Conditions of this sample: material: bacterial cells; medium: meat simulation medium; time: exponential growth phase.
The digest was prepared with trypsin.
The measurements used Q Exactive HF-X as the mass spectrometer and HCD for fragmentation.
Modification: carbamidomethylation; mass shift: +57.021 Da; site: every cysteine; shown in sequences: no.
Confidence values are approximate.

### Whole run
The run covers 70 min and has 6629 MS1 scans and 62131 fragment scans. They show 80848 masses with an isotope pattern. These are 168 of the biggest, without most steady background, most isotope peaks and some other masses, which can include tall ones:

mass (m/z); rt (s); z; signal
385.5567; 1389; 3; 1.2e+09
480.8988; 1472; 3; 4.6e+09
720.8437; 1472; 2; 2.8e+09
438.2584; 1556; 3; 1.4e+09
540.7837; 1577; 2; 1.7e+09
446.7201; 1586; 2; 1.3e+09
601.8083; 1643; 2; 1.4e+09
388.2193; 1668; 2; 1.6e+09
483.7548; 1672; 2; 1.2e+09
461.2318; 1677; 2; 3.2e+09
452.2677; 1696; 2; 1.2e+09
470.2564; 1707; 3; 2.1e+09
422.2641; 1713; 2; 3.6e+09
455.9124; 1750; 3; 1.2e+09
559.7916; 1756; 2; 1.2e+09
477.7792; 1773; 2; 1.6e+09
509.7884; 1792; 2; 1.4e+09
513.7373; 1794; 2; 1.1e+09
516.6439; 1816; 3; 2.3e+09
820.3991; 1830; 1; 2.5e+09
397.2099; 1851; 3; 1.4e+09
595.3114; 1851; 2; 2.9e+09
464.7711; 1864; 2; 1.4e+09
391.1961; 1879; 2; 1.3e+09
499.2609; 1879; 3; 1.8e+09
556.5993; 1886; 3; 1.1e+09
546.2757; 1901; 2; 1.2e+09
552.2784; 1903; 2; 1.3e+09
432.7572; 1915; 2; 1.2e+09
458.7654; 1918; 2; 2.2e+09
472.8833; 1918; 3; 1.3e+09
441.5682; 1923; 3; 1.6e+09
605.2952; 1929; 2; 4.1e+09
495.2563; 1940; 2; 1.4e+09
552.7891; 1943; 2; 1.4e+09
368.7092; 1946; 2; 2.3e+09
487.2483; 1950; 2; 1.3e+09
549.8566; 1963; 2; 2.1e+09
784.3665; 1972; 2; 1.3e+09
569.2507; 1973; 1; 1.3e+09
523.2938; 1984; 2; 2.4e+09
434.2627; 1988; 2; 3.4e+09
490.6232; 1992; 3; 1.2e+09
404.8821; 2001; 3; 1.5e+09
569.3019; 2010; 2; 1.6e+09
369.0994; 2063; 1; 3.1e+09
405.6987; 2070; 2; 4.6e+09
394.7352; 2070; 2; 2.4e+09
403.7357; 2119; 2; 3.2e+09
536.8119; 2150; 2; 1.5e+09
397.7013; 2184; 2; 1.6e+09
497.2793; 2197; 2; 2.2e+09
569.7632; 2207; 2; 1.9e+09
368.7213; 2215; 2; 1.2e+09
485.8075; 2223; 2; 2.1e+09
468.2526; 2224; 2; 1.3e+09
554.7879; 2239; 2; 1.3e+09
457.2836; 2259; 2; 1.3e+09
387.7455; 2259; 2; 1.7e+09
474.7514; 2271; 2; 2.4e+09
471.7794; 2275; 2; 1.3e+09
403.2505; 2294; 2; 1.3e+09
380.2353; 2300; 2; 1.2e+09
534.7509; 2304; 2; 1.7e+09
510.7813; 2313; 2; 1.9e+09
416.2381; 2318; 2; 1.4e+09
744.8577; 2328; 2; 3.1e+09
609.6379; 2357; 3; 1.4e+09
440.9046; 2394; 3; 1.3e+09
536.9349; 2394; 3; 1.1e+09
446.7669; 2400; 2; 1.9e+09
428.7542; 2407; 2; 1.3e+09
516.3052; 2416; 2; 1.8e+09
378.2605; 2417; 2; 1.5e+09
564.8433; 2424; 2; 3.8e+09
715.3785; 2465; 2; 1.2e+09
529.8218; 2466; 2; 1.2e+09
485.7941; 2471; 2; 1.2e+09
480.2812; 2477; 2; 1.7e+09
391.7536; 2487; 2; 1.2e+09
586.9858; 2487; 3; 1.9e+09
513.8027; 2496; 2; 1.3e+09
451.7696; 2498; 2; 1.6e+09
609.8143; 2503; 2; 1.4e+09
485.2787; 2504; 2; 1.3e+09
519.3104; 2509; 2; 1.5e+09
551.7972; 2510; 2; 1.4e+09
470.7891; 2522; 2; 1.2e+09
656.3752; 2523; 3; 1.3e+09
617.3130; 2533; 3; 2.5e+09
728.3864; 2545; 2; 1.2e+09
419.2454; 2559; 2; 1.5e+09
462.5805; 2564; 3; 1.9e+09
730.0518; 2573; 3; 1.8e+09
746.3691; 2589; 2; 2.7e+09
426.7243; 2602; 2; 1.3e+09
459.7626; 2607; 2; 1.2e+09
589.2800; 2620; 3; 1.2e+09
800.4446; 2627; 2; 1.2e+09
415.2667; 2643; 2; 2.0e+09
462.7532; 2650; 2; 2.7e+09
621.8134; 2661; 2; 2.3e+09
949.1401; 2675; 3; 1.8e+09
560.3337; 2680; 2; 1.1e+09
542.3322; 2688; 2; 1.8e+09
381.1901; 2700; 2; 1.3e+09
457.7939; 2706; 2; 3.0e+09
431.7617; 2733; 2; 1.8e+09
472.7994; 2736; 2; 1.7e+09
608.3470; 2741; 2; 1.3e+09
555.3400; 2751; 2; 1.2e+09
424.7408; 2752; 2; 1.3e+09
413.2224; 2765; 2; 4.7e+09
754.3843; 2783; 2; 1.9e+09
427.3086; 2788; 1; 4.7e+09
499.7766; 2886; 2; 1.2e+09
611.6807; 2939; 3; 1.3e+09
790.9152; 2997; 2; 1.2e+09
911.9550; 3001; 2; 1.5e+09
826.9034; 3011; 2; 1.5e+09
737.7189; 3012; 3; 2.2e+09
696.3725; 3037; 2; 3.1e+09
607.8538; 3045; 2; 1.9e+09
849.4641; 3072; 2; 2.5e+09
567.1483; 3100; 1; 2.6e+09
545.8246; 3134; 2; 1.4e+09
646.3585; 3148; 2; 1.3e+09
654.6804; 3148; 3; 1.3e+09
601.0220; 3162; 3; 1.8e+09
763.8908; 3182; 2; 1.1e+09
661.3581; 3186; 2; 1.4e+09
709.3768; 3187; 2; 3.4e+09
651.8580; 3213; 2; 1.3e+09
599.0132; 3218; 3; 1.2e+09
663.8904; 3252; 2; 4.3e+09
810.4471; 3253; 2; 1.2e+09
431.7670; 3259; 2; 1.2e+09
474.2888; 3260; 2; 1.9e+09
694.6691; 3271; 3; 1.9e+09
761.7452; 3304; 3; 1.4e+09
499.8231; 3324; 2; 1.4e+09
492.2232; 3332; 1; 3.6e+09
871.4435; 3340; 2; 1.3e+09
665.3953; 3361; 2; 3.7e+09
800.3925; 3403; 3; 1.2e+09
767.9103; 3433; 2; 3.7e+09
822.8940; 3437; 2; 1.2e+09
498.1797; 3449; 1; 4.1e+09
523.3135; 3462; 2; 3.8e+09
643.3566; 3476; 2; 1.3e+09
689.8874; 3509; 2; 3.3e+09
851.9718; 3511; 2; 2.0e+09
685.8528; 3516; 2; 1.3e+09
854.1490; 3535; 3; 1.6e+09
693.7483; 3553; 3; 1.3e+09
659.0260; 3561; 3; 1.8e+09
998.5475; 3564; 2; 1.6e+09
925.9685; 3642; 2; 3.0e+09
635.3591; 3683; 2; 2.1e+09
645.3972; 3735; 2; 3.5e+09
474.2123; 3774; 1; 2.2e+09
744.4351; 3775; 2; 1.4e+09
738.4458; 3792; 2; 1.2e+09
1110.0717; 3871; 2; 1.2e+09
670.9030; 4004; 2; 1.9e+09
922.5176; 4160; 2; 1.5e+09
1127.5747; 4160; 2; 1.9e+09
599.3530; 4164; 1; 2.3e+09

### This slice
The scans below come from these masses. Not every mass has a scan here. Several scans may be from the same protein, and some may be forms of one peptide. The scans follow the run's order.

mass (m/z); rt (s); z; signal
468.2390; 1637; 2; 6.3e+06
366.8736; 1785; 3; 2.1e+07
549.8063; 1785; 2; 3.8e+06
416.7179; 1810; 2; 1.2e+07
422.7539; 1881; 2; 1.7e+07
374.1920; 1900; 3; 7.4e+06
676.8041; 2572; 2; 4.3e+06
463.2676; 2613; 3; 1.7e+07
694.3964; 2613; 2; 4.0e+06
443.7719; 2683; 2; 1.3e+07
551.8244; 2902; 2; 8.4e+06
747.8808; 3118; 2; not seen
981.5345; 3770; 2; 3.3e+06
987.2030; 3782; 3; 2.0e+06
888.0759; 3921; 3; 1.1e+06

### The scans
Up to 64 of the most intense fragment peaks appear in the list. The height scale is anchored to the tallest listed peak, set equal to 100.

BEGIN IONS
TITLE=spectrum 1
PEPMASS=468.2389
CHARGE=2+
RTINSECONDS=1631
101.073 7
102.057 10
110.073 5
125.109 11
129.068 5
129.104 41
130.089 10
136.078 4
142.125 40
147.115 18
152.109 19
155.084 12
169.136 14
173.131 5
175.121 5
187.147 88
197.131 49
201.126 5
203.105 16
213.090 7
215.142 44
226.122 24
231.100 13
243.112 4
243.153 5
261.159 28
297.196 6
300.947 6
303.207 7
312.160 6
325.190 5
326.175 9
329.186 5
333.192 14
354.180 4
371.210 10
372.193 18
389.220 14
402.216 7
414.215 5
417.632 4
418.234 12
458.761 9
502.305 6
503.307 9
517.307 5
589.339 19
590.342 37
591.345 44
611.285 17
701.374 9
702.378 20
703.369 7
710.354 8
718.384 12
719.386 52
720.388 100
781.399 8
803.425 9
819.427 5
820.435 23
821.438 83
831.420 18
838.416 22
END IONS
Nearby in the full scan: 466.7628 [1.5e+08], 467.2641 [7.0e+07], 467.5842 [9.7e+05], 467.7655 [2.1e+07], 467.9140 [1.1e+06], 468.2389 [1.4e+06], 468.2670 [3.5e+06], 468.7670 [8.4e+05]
Interpreted peaks: 136.08: imm Y | 155.08: b2 | 175.12: y1 | 226.12: b3 | 297.20: a4 | 325.19: b4 | 333.19: y3 | 611.29: y5 | 710.35: y6 | 781.40: y7 | 838.42: y8
Candidate peptides:
* PGAVYDGTR (prob. 85%)
Protein: RNA polymerase factor sigma-54 (rpoN, A0AAW9K617)

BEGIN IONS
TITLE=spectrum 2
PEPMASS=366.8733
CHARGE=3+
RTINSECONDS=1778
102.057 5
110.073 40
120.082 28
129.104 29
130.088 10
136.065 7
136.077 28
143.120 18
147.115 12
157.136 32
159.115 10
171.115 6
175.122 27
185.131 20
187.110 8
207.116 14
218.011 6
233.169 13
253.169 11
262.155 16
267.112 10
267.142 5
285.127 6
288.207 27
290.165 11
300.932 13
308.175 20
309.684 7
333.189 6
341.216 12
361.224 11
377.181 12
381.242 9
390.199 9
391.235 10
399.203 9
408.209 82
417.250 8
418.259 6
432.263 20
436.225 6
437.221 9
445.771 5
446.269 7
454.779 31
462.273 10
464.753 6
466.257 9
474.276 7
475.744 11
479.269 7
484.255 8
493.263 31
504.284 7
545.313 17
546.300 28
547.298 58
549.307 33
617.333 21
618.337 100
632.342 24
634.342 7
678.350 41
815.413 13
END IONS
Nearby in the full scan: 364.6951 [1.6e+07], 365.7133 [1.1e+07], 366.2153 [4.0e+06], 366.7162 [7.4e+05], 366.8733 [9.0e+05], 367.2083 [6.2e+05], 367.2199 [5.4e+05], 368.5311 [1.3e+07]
Interpreted peaks: 102.06: imm E | 110.07: imm H | 143.12: a2 | 171.12: b2 | 175.12: y1 | 262.16: y2 | 308.18: int(GIH) | 361.22: y3 | 399.20: y7-H2O 2+ | 408.21: y7 2+ | 437.22: int(GIHE) | 462.27: y4 | 464.75: y8 2+ | 484.26: y9-H2O 2+ | 493.26: y9 2+ | 549.31: y5 | 678.35: y6 | 815.41: y7
Candidate peptides:
* LGIHESTVSR (prob. 99%)
Protein: RNA polymerase factor sigma-54 (rpoN, A0AAW9K617)

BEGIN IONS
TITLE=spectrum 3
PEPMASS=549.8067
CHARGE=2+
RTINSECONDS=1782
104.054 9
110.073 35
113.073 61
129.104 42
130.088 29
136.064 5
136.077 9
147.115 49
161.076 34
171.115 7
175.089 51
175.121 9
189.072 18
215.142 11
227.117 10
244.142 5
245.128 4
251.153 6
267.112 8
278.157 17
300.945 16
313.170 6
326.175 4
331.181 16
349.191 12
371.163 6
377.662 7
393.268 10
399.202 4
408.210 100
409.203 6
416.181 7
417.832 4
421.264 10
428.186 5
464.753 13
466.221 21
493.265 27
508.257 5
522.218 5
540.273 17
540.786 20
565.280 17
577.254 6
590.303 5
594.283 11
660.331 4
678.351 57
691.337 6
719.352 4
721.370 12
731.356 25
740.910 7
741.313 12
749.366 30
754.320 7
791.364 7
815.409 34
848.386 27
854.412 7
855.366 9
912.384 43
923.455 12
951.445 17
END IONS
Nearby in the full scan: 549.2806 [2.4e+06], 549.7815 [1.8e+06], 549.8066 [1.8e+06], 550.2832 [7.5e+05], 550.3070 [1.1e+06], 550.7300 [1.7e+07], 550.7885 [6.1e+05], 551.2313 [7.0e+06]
Same neutral mass as scan 2, in a different charge state and at about the same time. Shared peaks include that scan's b2, y1, y6, y7, y7 2+, y8 2+ and y9 2+.
Interpreted peaks: 110.07: imm H | 171.12: b2 | 175.12: y1 | 244.14: y2-H2O | 245.13: y2-NH3 | 393.27: a4 | 399.20: y7-H2O 2+ | 408.21: y7 2+ | 421.26: b4 | 464.75: y8 2+ | 493.27: y9 2+ | 678.35: y6 | 815.41: y7
Candidate peptides:
* LGIHESTVSR (prob. 98%)
Protein: RNA polymerase factor sigma-54 (rpoN, A0AAW9K617)
Likely also present: GMGNM[+15.9949]QGMMK (2+), giving 147.12: y1 | 189.07: b2 | 278.16: y2 | 466.22: y4 | 594.28: y5 | 855.37: y7 | 912.38: y8

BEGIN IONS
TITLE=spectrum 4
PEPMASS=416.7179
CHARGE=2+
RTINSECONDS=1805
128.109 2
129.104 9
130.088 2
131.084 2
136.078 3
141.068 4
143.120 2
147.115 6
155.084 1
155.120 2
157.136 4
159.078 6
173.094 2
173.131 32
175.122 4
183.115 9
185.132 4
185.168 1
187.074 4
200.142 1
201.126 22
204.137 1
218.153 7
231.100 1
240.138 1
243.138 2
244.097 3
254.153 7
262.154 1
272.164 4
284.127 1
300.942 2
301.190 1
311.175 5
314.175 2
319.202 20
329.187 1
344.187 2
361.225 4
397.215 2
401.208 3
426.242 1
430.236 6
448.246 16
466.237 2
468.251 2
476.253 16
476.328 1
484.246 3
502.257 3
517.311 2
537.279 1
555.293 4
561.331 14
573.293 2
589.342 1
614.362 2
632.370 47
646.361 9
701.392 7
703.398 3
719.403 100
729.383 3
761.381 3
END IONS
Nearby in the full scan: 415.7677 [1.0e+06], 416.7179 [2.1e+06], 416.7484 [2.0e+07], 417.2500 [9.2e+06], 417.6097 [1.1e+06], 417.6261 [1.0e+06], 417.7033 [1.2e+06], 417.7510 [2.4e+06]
Interpreted peaks: 159.08: a2 | 175.12: y1 | 187.07: b2 | 244.10: b3 | 262.15: y2 | 361.23: y3 | 476.25: y4 | 589.34: y5 | 646.36: y6
Candidate peptides:
* ADGIDVSR (prob. 90%)
Protein: RNA polymerase factor sigma-54 (rpoN, A0AAW9K617)

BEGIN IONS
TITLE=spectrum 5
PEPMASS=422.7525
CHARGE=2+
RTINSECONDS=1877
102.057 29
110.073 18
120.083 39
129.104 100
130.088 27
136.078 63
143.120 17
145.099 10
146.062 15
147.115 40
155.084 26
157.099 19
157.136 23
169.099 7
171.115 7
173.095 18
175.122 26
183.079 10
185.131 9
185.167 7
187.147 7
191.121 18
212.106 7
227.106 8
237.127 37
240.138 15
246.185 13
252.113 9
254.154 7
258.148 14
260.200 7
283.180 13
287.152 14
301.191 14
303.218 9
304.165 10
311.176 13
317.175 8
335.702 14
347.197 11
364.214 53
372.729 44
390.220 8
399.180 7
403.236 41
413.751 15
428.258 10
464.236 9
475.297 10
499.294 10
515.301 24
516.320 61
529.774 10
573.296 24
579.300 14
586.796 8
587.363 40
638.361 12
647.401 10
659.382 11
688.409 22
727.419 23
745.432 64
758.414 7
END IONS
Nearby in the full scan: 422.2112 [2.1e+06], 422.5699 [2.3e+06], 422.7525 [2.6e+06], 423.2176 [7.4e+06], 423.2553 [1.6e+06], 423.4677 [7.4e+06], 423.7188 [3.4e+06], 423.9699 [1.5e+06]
Interpreted peaks: 102.06: imm E | 129.10: a2 | 145.10: int(TA-CO) | 155.08: int(TA-H2O) | 157.10: b2 | 157.14: int(AI-CO) | 173.10: int(TA) | 175.12: y1 | 185.13: int(AI) | 240.14: b3-H2O | 258.15: b3 | 304.17: y2 | 311.18: b4-H2O | 335.70: y6-H2O 2+ | 364.21: y7-H2O 2+ | 403.24: y3 | 413.75: prec-H2O 2+ | 499.29: y4-NH3 | 516.32: y4 | 587.36: y5 | 688.41: y6 | 727.42: y7-H2O | 745.43: y7
Candidate peptides:
* VGTAIVER (prob. 99%)
Protein: RNA polymerase factor sigma-54 (rpoN, A0AAW9K617)

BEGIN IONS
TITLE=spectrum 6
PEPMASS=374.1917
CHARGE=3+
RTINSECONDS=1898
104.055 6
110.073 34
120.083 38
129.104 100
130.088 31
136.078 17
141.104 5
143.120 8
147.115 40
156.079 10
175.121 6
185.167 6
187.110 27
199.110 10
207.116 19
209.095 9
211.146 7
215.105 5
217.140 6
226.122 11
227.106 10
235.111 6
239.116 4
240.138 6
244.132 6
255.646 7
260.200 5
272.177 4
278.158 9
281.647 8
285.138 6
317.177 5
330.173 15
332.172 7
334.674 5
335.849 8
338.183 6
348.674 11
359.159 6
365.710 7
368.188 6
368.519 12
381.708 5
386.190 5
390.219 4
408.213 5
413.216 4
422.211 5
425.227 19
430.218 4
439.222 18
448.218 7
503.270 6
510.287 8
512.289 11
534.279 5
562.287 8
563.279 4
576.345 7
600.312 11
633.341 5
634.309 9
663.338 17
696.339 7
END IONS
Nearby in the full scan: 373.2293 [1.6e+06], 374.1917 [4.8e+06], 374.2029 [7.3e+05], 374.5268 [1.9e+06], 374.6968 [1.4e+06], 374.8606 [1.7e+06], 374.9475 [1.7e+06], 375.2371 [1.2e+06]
Interpreted peaks: 104.06: imm M | 110.07: imm H | 120.08: imm F | 129.10: y1-H2O | 130.09: y1-NH3 | 147.12: y1 | 187.11: int(DV-CO) | 215.11: int(DV) | 226.12: b2-H2O | 227.11: b2-NH3 | 239.12: int(TH) | 244.13: b2 | 278.16: y2 | 281.65: y4 2+ | 285.14: int(HF) | 332.17: y5 2+ | 335.85: y8 3+ | 348.67: b6 2+ | 359.16: b3 | 368.19: prec-H2O 3+ | 368.52: prec-NH3 3+ | 381.71: y6 2+ | 386.19: int(THF) | 422.21: b7 2+ | 425.23: y3 | 430.22: y7-H2O 2+ | 439.22: y7 2+ | 503.27: y8 2+ | 562.29: y4 | 663.34: y5 | 696.34: b6
Candidate peptides:
* DKDVTHFMK (prob. 99%)
Protein: RNA polymerase factor sigma-54 (rpoN, A0AAW9K617)

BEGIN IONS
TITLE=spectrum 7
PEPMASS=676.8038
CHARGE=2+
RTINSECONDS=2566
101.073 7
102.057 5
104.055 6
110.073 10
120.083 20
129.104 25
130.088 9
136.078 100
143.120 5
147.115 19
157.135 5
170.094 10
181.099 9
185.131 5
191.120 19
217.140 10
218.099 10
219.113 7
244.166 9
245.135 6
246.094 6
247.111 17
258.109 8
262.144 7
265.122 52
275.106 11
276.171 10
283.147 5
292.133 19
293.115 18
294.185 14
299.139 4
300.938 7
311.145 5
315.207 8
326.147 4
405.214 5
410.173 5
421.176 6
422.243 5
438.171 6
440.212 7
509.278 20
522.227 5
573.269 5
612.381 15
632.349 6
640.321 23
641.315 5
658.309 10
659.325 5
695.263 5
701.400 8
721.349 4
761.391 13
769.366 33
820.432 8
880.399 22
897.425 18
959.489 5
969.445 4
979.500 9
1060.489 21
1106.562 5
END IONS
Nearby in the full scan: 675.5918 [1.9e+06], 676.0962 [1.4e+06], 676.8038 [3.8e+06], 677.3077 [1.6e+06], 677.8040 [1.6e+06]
Interpreted peaks: 101.07: imm Q | 102.06: a1 | 104.06: imm M | 120.08: imm F | 129.10: y1-H2O | 130.09: y1-NH3 | 136.08: imm Y | 147.12: y1 | 258.11: int(QE) | 265.12: a2 | 275.11: b2-H2O | 292.13: int(YQ) | 293.12: b2 | 294.19: y2 | 405.21: y3-NH3 | 421.18: int(YQE) | 422.24: y3 | 438.17: b3-H2O | 440.21: y7-H2O 2+ | 509.28: y4 | 640.32: y5 | 769.37: y6 | 880.40: y7-NH3 | 897.43: y7 | 1060.49: y8
Candidate peptides:
* EYYQEMSQFK (prob. 99%)
Protein: RNA polymerase factor sigma-54 (rpoN, A0AAW9K617)

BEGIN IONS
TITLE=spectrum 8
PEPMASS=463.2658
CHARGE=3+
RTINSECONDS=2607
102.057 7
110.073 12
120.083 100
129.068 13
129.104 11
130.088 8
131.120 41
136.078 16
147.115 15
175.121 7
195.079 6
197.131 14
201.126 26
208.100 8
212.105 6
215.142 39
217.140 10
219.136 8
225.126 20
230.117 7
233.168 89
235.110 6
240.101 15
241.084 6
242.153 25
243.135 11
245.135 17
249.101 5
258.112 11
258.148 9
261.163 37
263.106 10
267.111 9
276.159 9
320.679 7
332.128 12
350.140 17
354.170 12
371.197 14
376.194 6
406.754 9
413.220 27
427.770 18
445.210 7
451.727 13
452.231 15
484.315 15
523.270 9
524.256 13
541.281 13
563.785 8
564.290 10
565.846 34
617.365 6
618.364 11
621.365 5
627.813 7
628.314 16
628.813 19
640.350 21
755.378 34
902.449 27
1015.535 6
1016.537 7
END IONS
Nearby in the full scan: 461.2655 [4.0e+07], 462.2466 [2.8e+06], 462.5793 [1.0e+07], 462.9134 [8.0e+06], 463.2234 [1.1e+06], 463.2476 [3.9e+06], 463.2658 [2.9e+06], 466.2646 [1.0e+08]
Interpreted peaks: 102.06: a1 | 136.08: imm Y | 175.12: y1 | 230.12: a2 | 240.10: b2-H2O | 241.08: b2-NH3 | 258.11: b2 | 427.77: y7 2+ | 451.73: b7 2+ | 452.23: b7 2+ isotope | 484.32: y8 2+ | 565.85: y9 2+ | 621.37: y10-NH3 2+ | 902.45: b7 | 1015.54: b8 | 1016.54: b8 isotope
Candidate peptides:
* EQYIRPDLVVR (prob. 99%)
Protein: RNA polymerase factor sigma-54 (rpoN, A0AAW9K617)
Likely also present: LQELFDVQHEK (3+), giving 147.12: y1 | 242.15: b2 | 276.16: y2 | 371.20: b3 | 413.22: y3 | 541.28: y4 | 640.35: y5 | 755.38: y6

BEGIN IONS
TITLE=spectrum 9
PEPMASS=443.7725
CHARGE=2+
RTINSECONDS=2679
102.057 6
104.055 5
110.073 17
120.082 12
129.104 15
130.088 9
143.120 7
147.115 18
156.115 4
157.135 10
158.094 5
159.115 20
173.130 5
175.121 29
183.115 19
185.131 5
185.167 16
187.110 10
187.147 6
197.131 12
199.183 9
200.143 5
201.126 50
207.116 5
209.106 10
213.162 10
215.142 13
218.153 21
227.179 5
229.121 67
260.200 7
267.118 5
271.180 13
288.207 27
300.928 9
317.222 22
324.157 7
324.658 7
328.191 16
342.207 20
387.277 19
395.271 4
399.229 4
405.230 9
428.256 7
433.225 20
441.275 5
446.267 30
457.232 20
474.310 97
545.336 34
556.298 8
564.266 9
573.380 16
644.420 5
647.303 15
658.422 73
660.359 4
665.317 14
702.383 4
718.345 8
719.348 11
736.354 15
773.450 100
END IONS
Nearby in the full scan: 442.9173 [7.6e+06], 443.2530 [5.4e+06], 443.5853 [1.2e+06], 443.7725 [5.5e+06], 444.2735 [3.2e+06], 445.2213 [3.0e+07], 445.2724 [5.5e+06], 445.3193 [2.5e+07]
Interpreted peaks: 102.06: imm E | 129.10: y1-H2O | 130.09: y1-NH3 | 147.12: y1 | 185.17: int(LV-CO) | 200.14: y2-H2O | 201.13: a2 | 213.16: int(LV) | 218.15: y2 | 229.12: b2 | 317.22: y3 | 328.19: int(DLV) | 342.21: b3 | 399.23: int(VEVA) | 428.26: y4-H2O | 441.28: b4 | 446.27: y4 | 457.23: int(DLVE) | 545.34: y5 | 658.42: y6 | 773.45: y7
Candidate peptides:
* IDLVEVAK (prob. 99%)
Protein: RNA polymerase factor sigma-54 (rpoN, A0AAW9K617)
Likely also present: ELAHMTAVSVLR (3+), giving 175.12: y1 | 288.21: y2 | 387.28: y3 | 474.31: y4 | 573.38: y5 | 644.42: y6

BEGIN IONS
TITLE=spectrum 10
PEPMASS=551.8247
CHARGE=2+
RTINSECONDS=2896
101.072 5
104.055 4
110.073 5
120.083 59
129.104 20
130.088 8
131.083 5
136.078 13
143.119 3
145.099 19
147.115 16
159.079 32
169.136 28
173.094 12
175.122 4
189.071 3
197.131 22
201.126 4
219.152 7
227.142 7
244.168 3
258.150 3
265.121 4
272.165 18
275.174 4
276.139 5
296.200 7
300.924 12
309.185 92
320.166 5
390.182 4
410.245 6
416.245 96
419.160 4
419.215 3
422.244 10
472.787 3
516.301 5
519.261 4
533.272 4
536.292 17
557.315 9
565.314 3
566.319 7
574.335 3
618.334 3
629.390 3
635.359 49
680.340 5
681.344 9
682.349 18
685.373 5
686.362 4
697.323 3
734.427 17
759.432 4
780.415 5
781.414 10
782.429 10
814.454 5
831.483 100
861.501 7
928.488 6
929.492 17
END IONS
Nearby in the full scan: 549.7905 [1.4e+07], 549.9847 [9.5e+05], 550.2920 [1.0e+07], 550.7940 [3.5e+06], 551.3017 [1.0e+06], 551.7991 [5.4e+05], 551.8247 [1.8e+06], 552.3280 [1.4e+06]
Interpreted peaks: 101.07: imm Q | 120.08: imm F | 129.10: y1-H2O | 130.09: y1-NH3 | 131.08: a2 | 147.12: y1 | 159.08: b2 | 169.14: int(PV-CO) | 197.13: int(PV) | 244.17: a3 | 258.15: y2-NH3 | 272.17: b3 | 275.17: y2 | 276.14: int(FQ) | 296.20: int(PVV) | 390.18: int(NFQ) | 410.25: int(PVVN) | 416.25: y7 2+ | 422.24: y3 | 472.79: y8 2+ | 519.26: y4-NH3 | 536.29: y4 | 557.32: int(PVVNF) | 618.33: y5-NH3 | 635.36: y5 | 685.37: int(PVVNFQ) | 734.43: y6 | 814.45: y7-NH3 | 831.48: y7
Candidate peptides:
* TGLPVVNFQK (prob. 99%)
Protein: RNA polymerase factor sigma-54 (rpoN, A0AAW9K617)

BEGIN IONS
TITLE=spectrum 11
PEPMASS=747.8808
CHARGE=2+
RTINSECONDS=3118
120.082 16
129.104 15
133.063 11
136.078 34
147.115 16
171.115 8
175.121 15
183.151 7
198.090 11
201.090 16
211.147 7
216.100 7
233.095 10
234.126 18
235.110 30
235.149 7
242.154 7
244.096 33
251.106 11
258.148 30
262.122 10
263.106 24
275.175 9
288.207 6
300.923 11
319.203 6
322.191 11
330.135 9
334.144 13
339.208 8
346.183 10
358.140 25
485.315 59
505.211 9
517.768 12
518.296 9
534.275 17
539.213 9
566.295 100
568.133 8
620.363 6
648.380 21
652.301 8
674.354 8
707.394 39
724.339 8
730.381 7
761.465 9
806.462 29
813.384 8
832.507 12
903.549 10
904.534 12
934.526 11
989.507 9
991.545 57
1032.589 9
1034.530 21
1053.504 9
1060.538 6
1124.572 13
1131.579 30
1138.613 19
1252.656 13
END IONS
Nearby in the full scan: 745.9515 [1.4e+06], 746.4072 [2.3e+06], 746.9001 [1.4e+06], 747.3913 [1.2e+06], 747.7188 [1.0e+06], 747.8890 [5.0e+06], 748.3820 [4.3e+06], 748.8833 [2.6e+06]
Interpreted peaks: 120.08: imm F | 129.10: y1-H2O | 136.08: imm Y | 147.12: y1 | 235.11: a2 | 258.15: y2-NH3 | 263.11: b2 | 275.18: y2 | 330.14: int(AEE) | 334.14: b3 | 339.21: int(PIQ) | 485.32: y4 | 648.38: y5 | 761.47: y6 | 832.51: y7 | 903.55: y8 | 1032.59: y9
Candidate peptides:
* DFAEEAALYPIQK (prob. 90%)
Protein: RNA polymerase factor sigma-54 (rpoN, A0AAW9K617)

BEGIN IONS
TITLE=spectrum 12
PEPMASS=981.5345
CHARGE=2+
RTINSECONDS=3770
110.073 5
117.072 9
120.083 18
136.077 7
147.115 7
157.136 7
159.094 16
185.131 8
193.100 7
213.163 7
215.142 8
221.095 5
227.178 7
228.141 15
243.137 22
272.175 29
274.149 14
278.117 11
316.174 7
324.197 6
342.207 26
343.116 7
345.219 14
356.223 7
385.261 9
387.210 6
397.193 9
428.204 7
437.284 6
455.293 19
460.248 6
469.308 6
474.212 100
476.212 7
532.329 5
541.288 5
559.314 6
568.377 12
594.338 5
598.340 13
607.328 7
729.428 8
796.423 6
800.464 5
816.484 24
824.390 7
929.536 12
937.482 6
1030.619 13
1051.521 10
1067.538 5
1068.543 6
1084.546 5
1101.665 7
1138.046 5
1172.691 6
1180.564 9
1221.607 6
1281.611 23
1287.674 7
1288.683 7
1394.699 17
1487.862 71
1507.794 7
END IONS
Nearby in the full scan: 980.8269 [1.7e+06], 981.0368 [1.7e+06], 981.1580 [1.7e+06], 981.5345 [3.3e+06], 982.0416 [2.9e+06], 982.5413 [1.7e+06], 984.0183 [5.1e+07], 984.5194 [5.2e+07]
Interpreted peaks: 136.08: imm Y | 147.12: y1 | 215.14: a2 | 243.14: b2 | 324.20: b3-H2O | 342.21: b3 | 437.28: b4-H2O | 455.29: b4 | 568.38: b5 | 594.34: y5 | 824.39: y7 | 937.48: y8 | 1051.52: y9 | 1180.56: y10 | 1281.61: y11 | 1394.70: y12 | 1507.79: y13
Candidate peptides:
* ELVLLLTENIDDNGYLK (prob. 99%)
Protein: RNA polymerase factor sigma-54 (rpoN, A0AAW9K617)
Likely also present: HVEAGIGFNAANGEWVNMIEAGIVDPTK (3+), giving 345.22: y3 | 460.25: y4 | 559.31: y5 | 607.33: b6 | 729.43: y7 | 800.46: y8 | 1067.54: b11 | 1287.67: y12

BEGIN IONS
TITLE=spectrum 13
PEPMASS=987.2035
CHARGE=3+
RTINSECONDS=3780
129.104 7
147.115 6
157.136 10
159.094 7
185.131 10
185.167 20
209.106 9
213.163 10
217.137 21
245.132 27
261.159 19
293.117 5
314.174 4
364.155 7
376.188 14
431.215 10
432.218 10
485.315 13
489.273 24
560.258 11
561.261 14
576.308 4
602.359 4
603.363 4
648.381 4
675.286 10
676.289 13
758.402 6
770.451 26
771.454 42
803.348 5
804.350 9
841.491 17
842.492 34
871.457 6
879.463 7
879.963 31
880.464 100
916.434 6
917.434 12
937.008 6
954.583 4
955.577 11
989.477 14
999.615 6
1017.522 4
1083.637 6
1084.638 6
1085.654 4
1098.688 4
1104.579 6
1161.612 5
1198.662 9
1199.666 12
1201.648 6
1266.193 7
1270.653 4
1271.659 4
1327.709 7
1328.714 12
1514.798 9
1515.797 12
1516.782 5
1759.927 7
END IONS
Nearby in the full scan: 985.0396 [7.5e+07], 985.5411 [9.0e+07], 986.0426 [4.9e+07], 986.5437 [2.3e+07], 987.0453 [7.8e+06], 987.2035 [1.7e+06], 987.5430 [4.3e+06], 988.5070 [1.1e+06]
Interpreted peaks: 129.10: y1-H2O | 147.12: y1 | 157.14: a2 | 185.13: b2 | 314.17: b3 | 485.32: y4 | 648.38: y5 | 1104.58: y19 2+ | 1266.19: y22 2+
Candidate peptides:
* ALENPLIEVTVERDFAEEAALYPIQK at M+1 (prob. 85%)
Protein: RNA polymerase factor sigma-54 (rpoN, A0AAW9K617)

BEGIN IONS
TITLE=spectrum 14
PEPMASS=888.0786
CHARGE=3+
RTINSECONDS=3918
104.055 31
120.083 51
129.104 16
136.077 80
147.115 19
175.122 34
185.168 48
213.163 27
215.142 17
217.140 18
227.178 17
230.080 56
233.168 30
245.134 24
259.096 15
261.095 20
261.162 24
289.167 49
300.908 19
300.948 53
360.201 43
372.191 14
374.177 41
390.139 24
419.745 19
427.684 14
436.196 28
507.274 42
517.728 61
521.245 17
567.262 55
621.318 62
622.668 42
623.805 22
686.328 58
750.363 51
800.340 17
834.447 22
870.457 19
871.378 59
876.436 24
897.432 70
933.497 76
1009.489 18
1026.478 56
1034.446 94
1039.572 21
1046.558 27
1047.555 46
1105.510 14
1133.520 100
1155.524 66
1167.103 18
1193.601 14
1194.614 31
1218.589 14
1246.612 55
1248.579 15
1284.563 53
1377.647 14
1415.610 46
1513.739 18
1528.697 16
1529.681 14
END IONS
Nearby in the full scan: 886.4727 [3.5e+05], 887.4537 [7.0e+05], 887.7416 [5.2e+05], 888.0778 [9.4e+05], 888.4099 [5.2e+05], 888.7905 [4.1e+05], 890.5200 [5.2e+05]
Interpreted peaks: 104.06: imm M | 120.08: imm F | 136.08: imm Y | 175.12: y1 | 185.17: int(VI-CO) | 213.16: int(VI) | 217.14: int(IM-CO) | 245.13: int(IM) | 259.10: int(EE) | 261.10: int(ME) | 289.17: y2 | 360.20: y3 | 374.18: int(IME) | 390.14: int(MEE) | 427.68: b8-NH3 2+ | 436.20: b8 2+ | 507.27: y4 | 517.73: b9 2+ | 567.26: b10 2+ | 621.32: y5 | 623.81: b11 2+ | 750.36: y6 | 800.34: b7 | 871.38: b8 | 897.43: y7 | 1026.48: y8 | 1034.45: b9 | 1133.52: b10 | 1155.52: y9 | 1246.61: b11 | 1284.56: y10 | 1377.65: b12 | 1415.61: y11 | 1528.70: y12
Candidate peptides:
* DDRAPNMAYVIMEEEFENFANR at M+1 (prob. 99%)
Protein: RNA polymerase factor sigma-54 (rpoN, A0AAW9K617)

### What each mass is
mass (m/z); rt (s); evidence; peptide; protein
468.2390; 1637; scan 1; PGAVYDGTR; rpoN
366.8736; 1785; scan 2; LGIHESTVSR; rpoN
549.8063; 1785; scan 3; LGIHESTVSR; rpoN
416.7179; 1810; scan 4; ADGIDVSR; rpoN
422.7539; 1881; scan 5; VGTAIVER; rpoN
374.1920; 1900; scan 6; DKDVTHFMK; rpoN
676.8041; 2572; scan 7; EYYQEMSQFK; rpoN
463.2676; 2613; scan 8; EQYIRPDLVVR; rpoN
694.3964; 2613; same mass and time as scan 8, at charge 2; EQYIRPDLVVR; rpoN
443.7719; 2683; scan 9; IDLVEVAK; rpoN
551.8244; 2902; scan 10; TGLPVVNFQK; rpoN
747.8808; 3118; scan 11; DFAEEAALYPIQK; rpoN
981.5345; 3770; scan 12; ELVLLLTENIDDNGYLK; rpoN
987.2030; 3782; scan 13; ALENPLIEVTVERDFAEEAALYPIQK at M+1; rpoN
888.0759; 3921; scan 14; DDRAPNMAYVIMEEEFENFANR at M+1; rpoN

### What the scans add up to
- Scans 1, 2, 3, 4, 5, 6, 7, 8, 9, 10, 11, 12, 13 and 14: 13 peptides of RNA polymerase factor sigma-54 (rpoN, A0AAW9K617). These scans cover residues 45-70, 114-138, 178-199, 229-248, 261-289, 312-319, 343-352 and 422-429 of its 451 residues.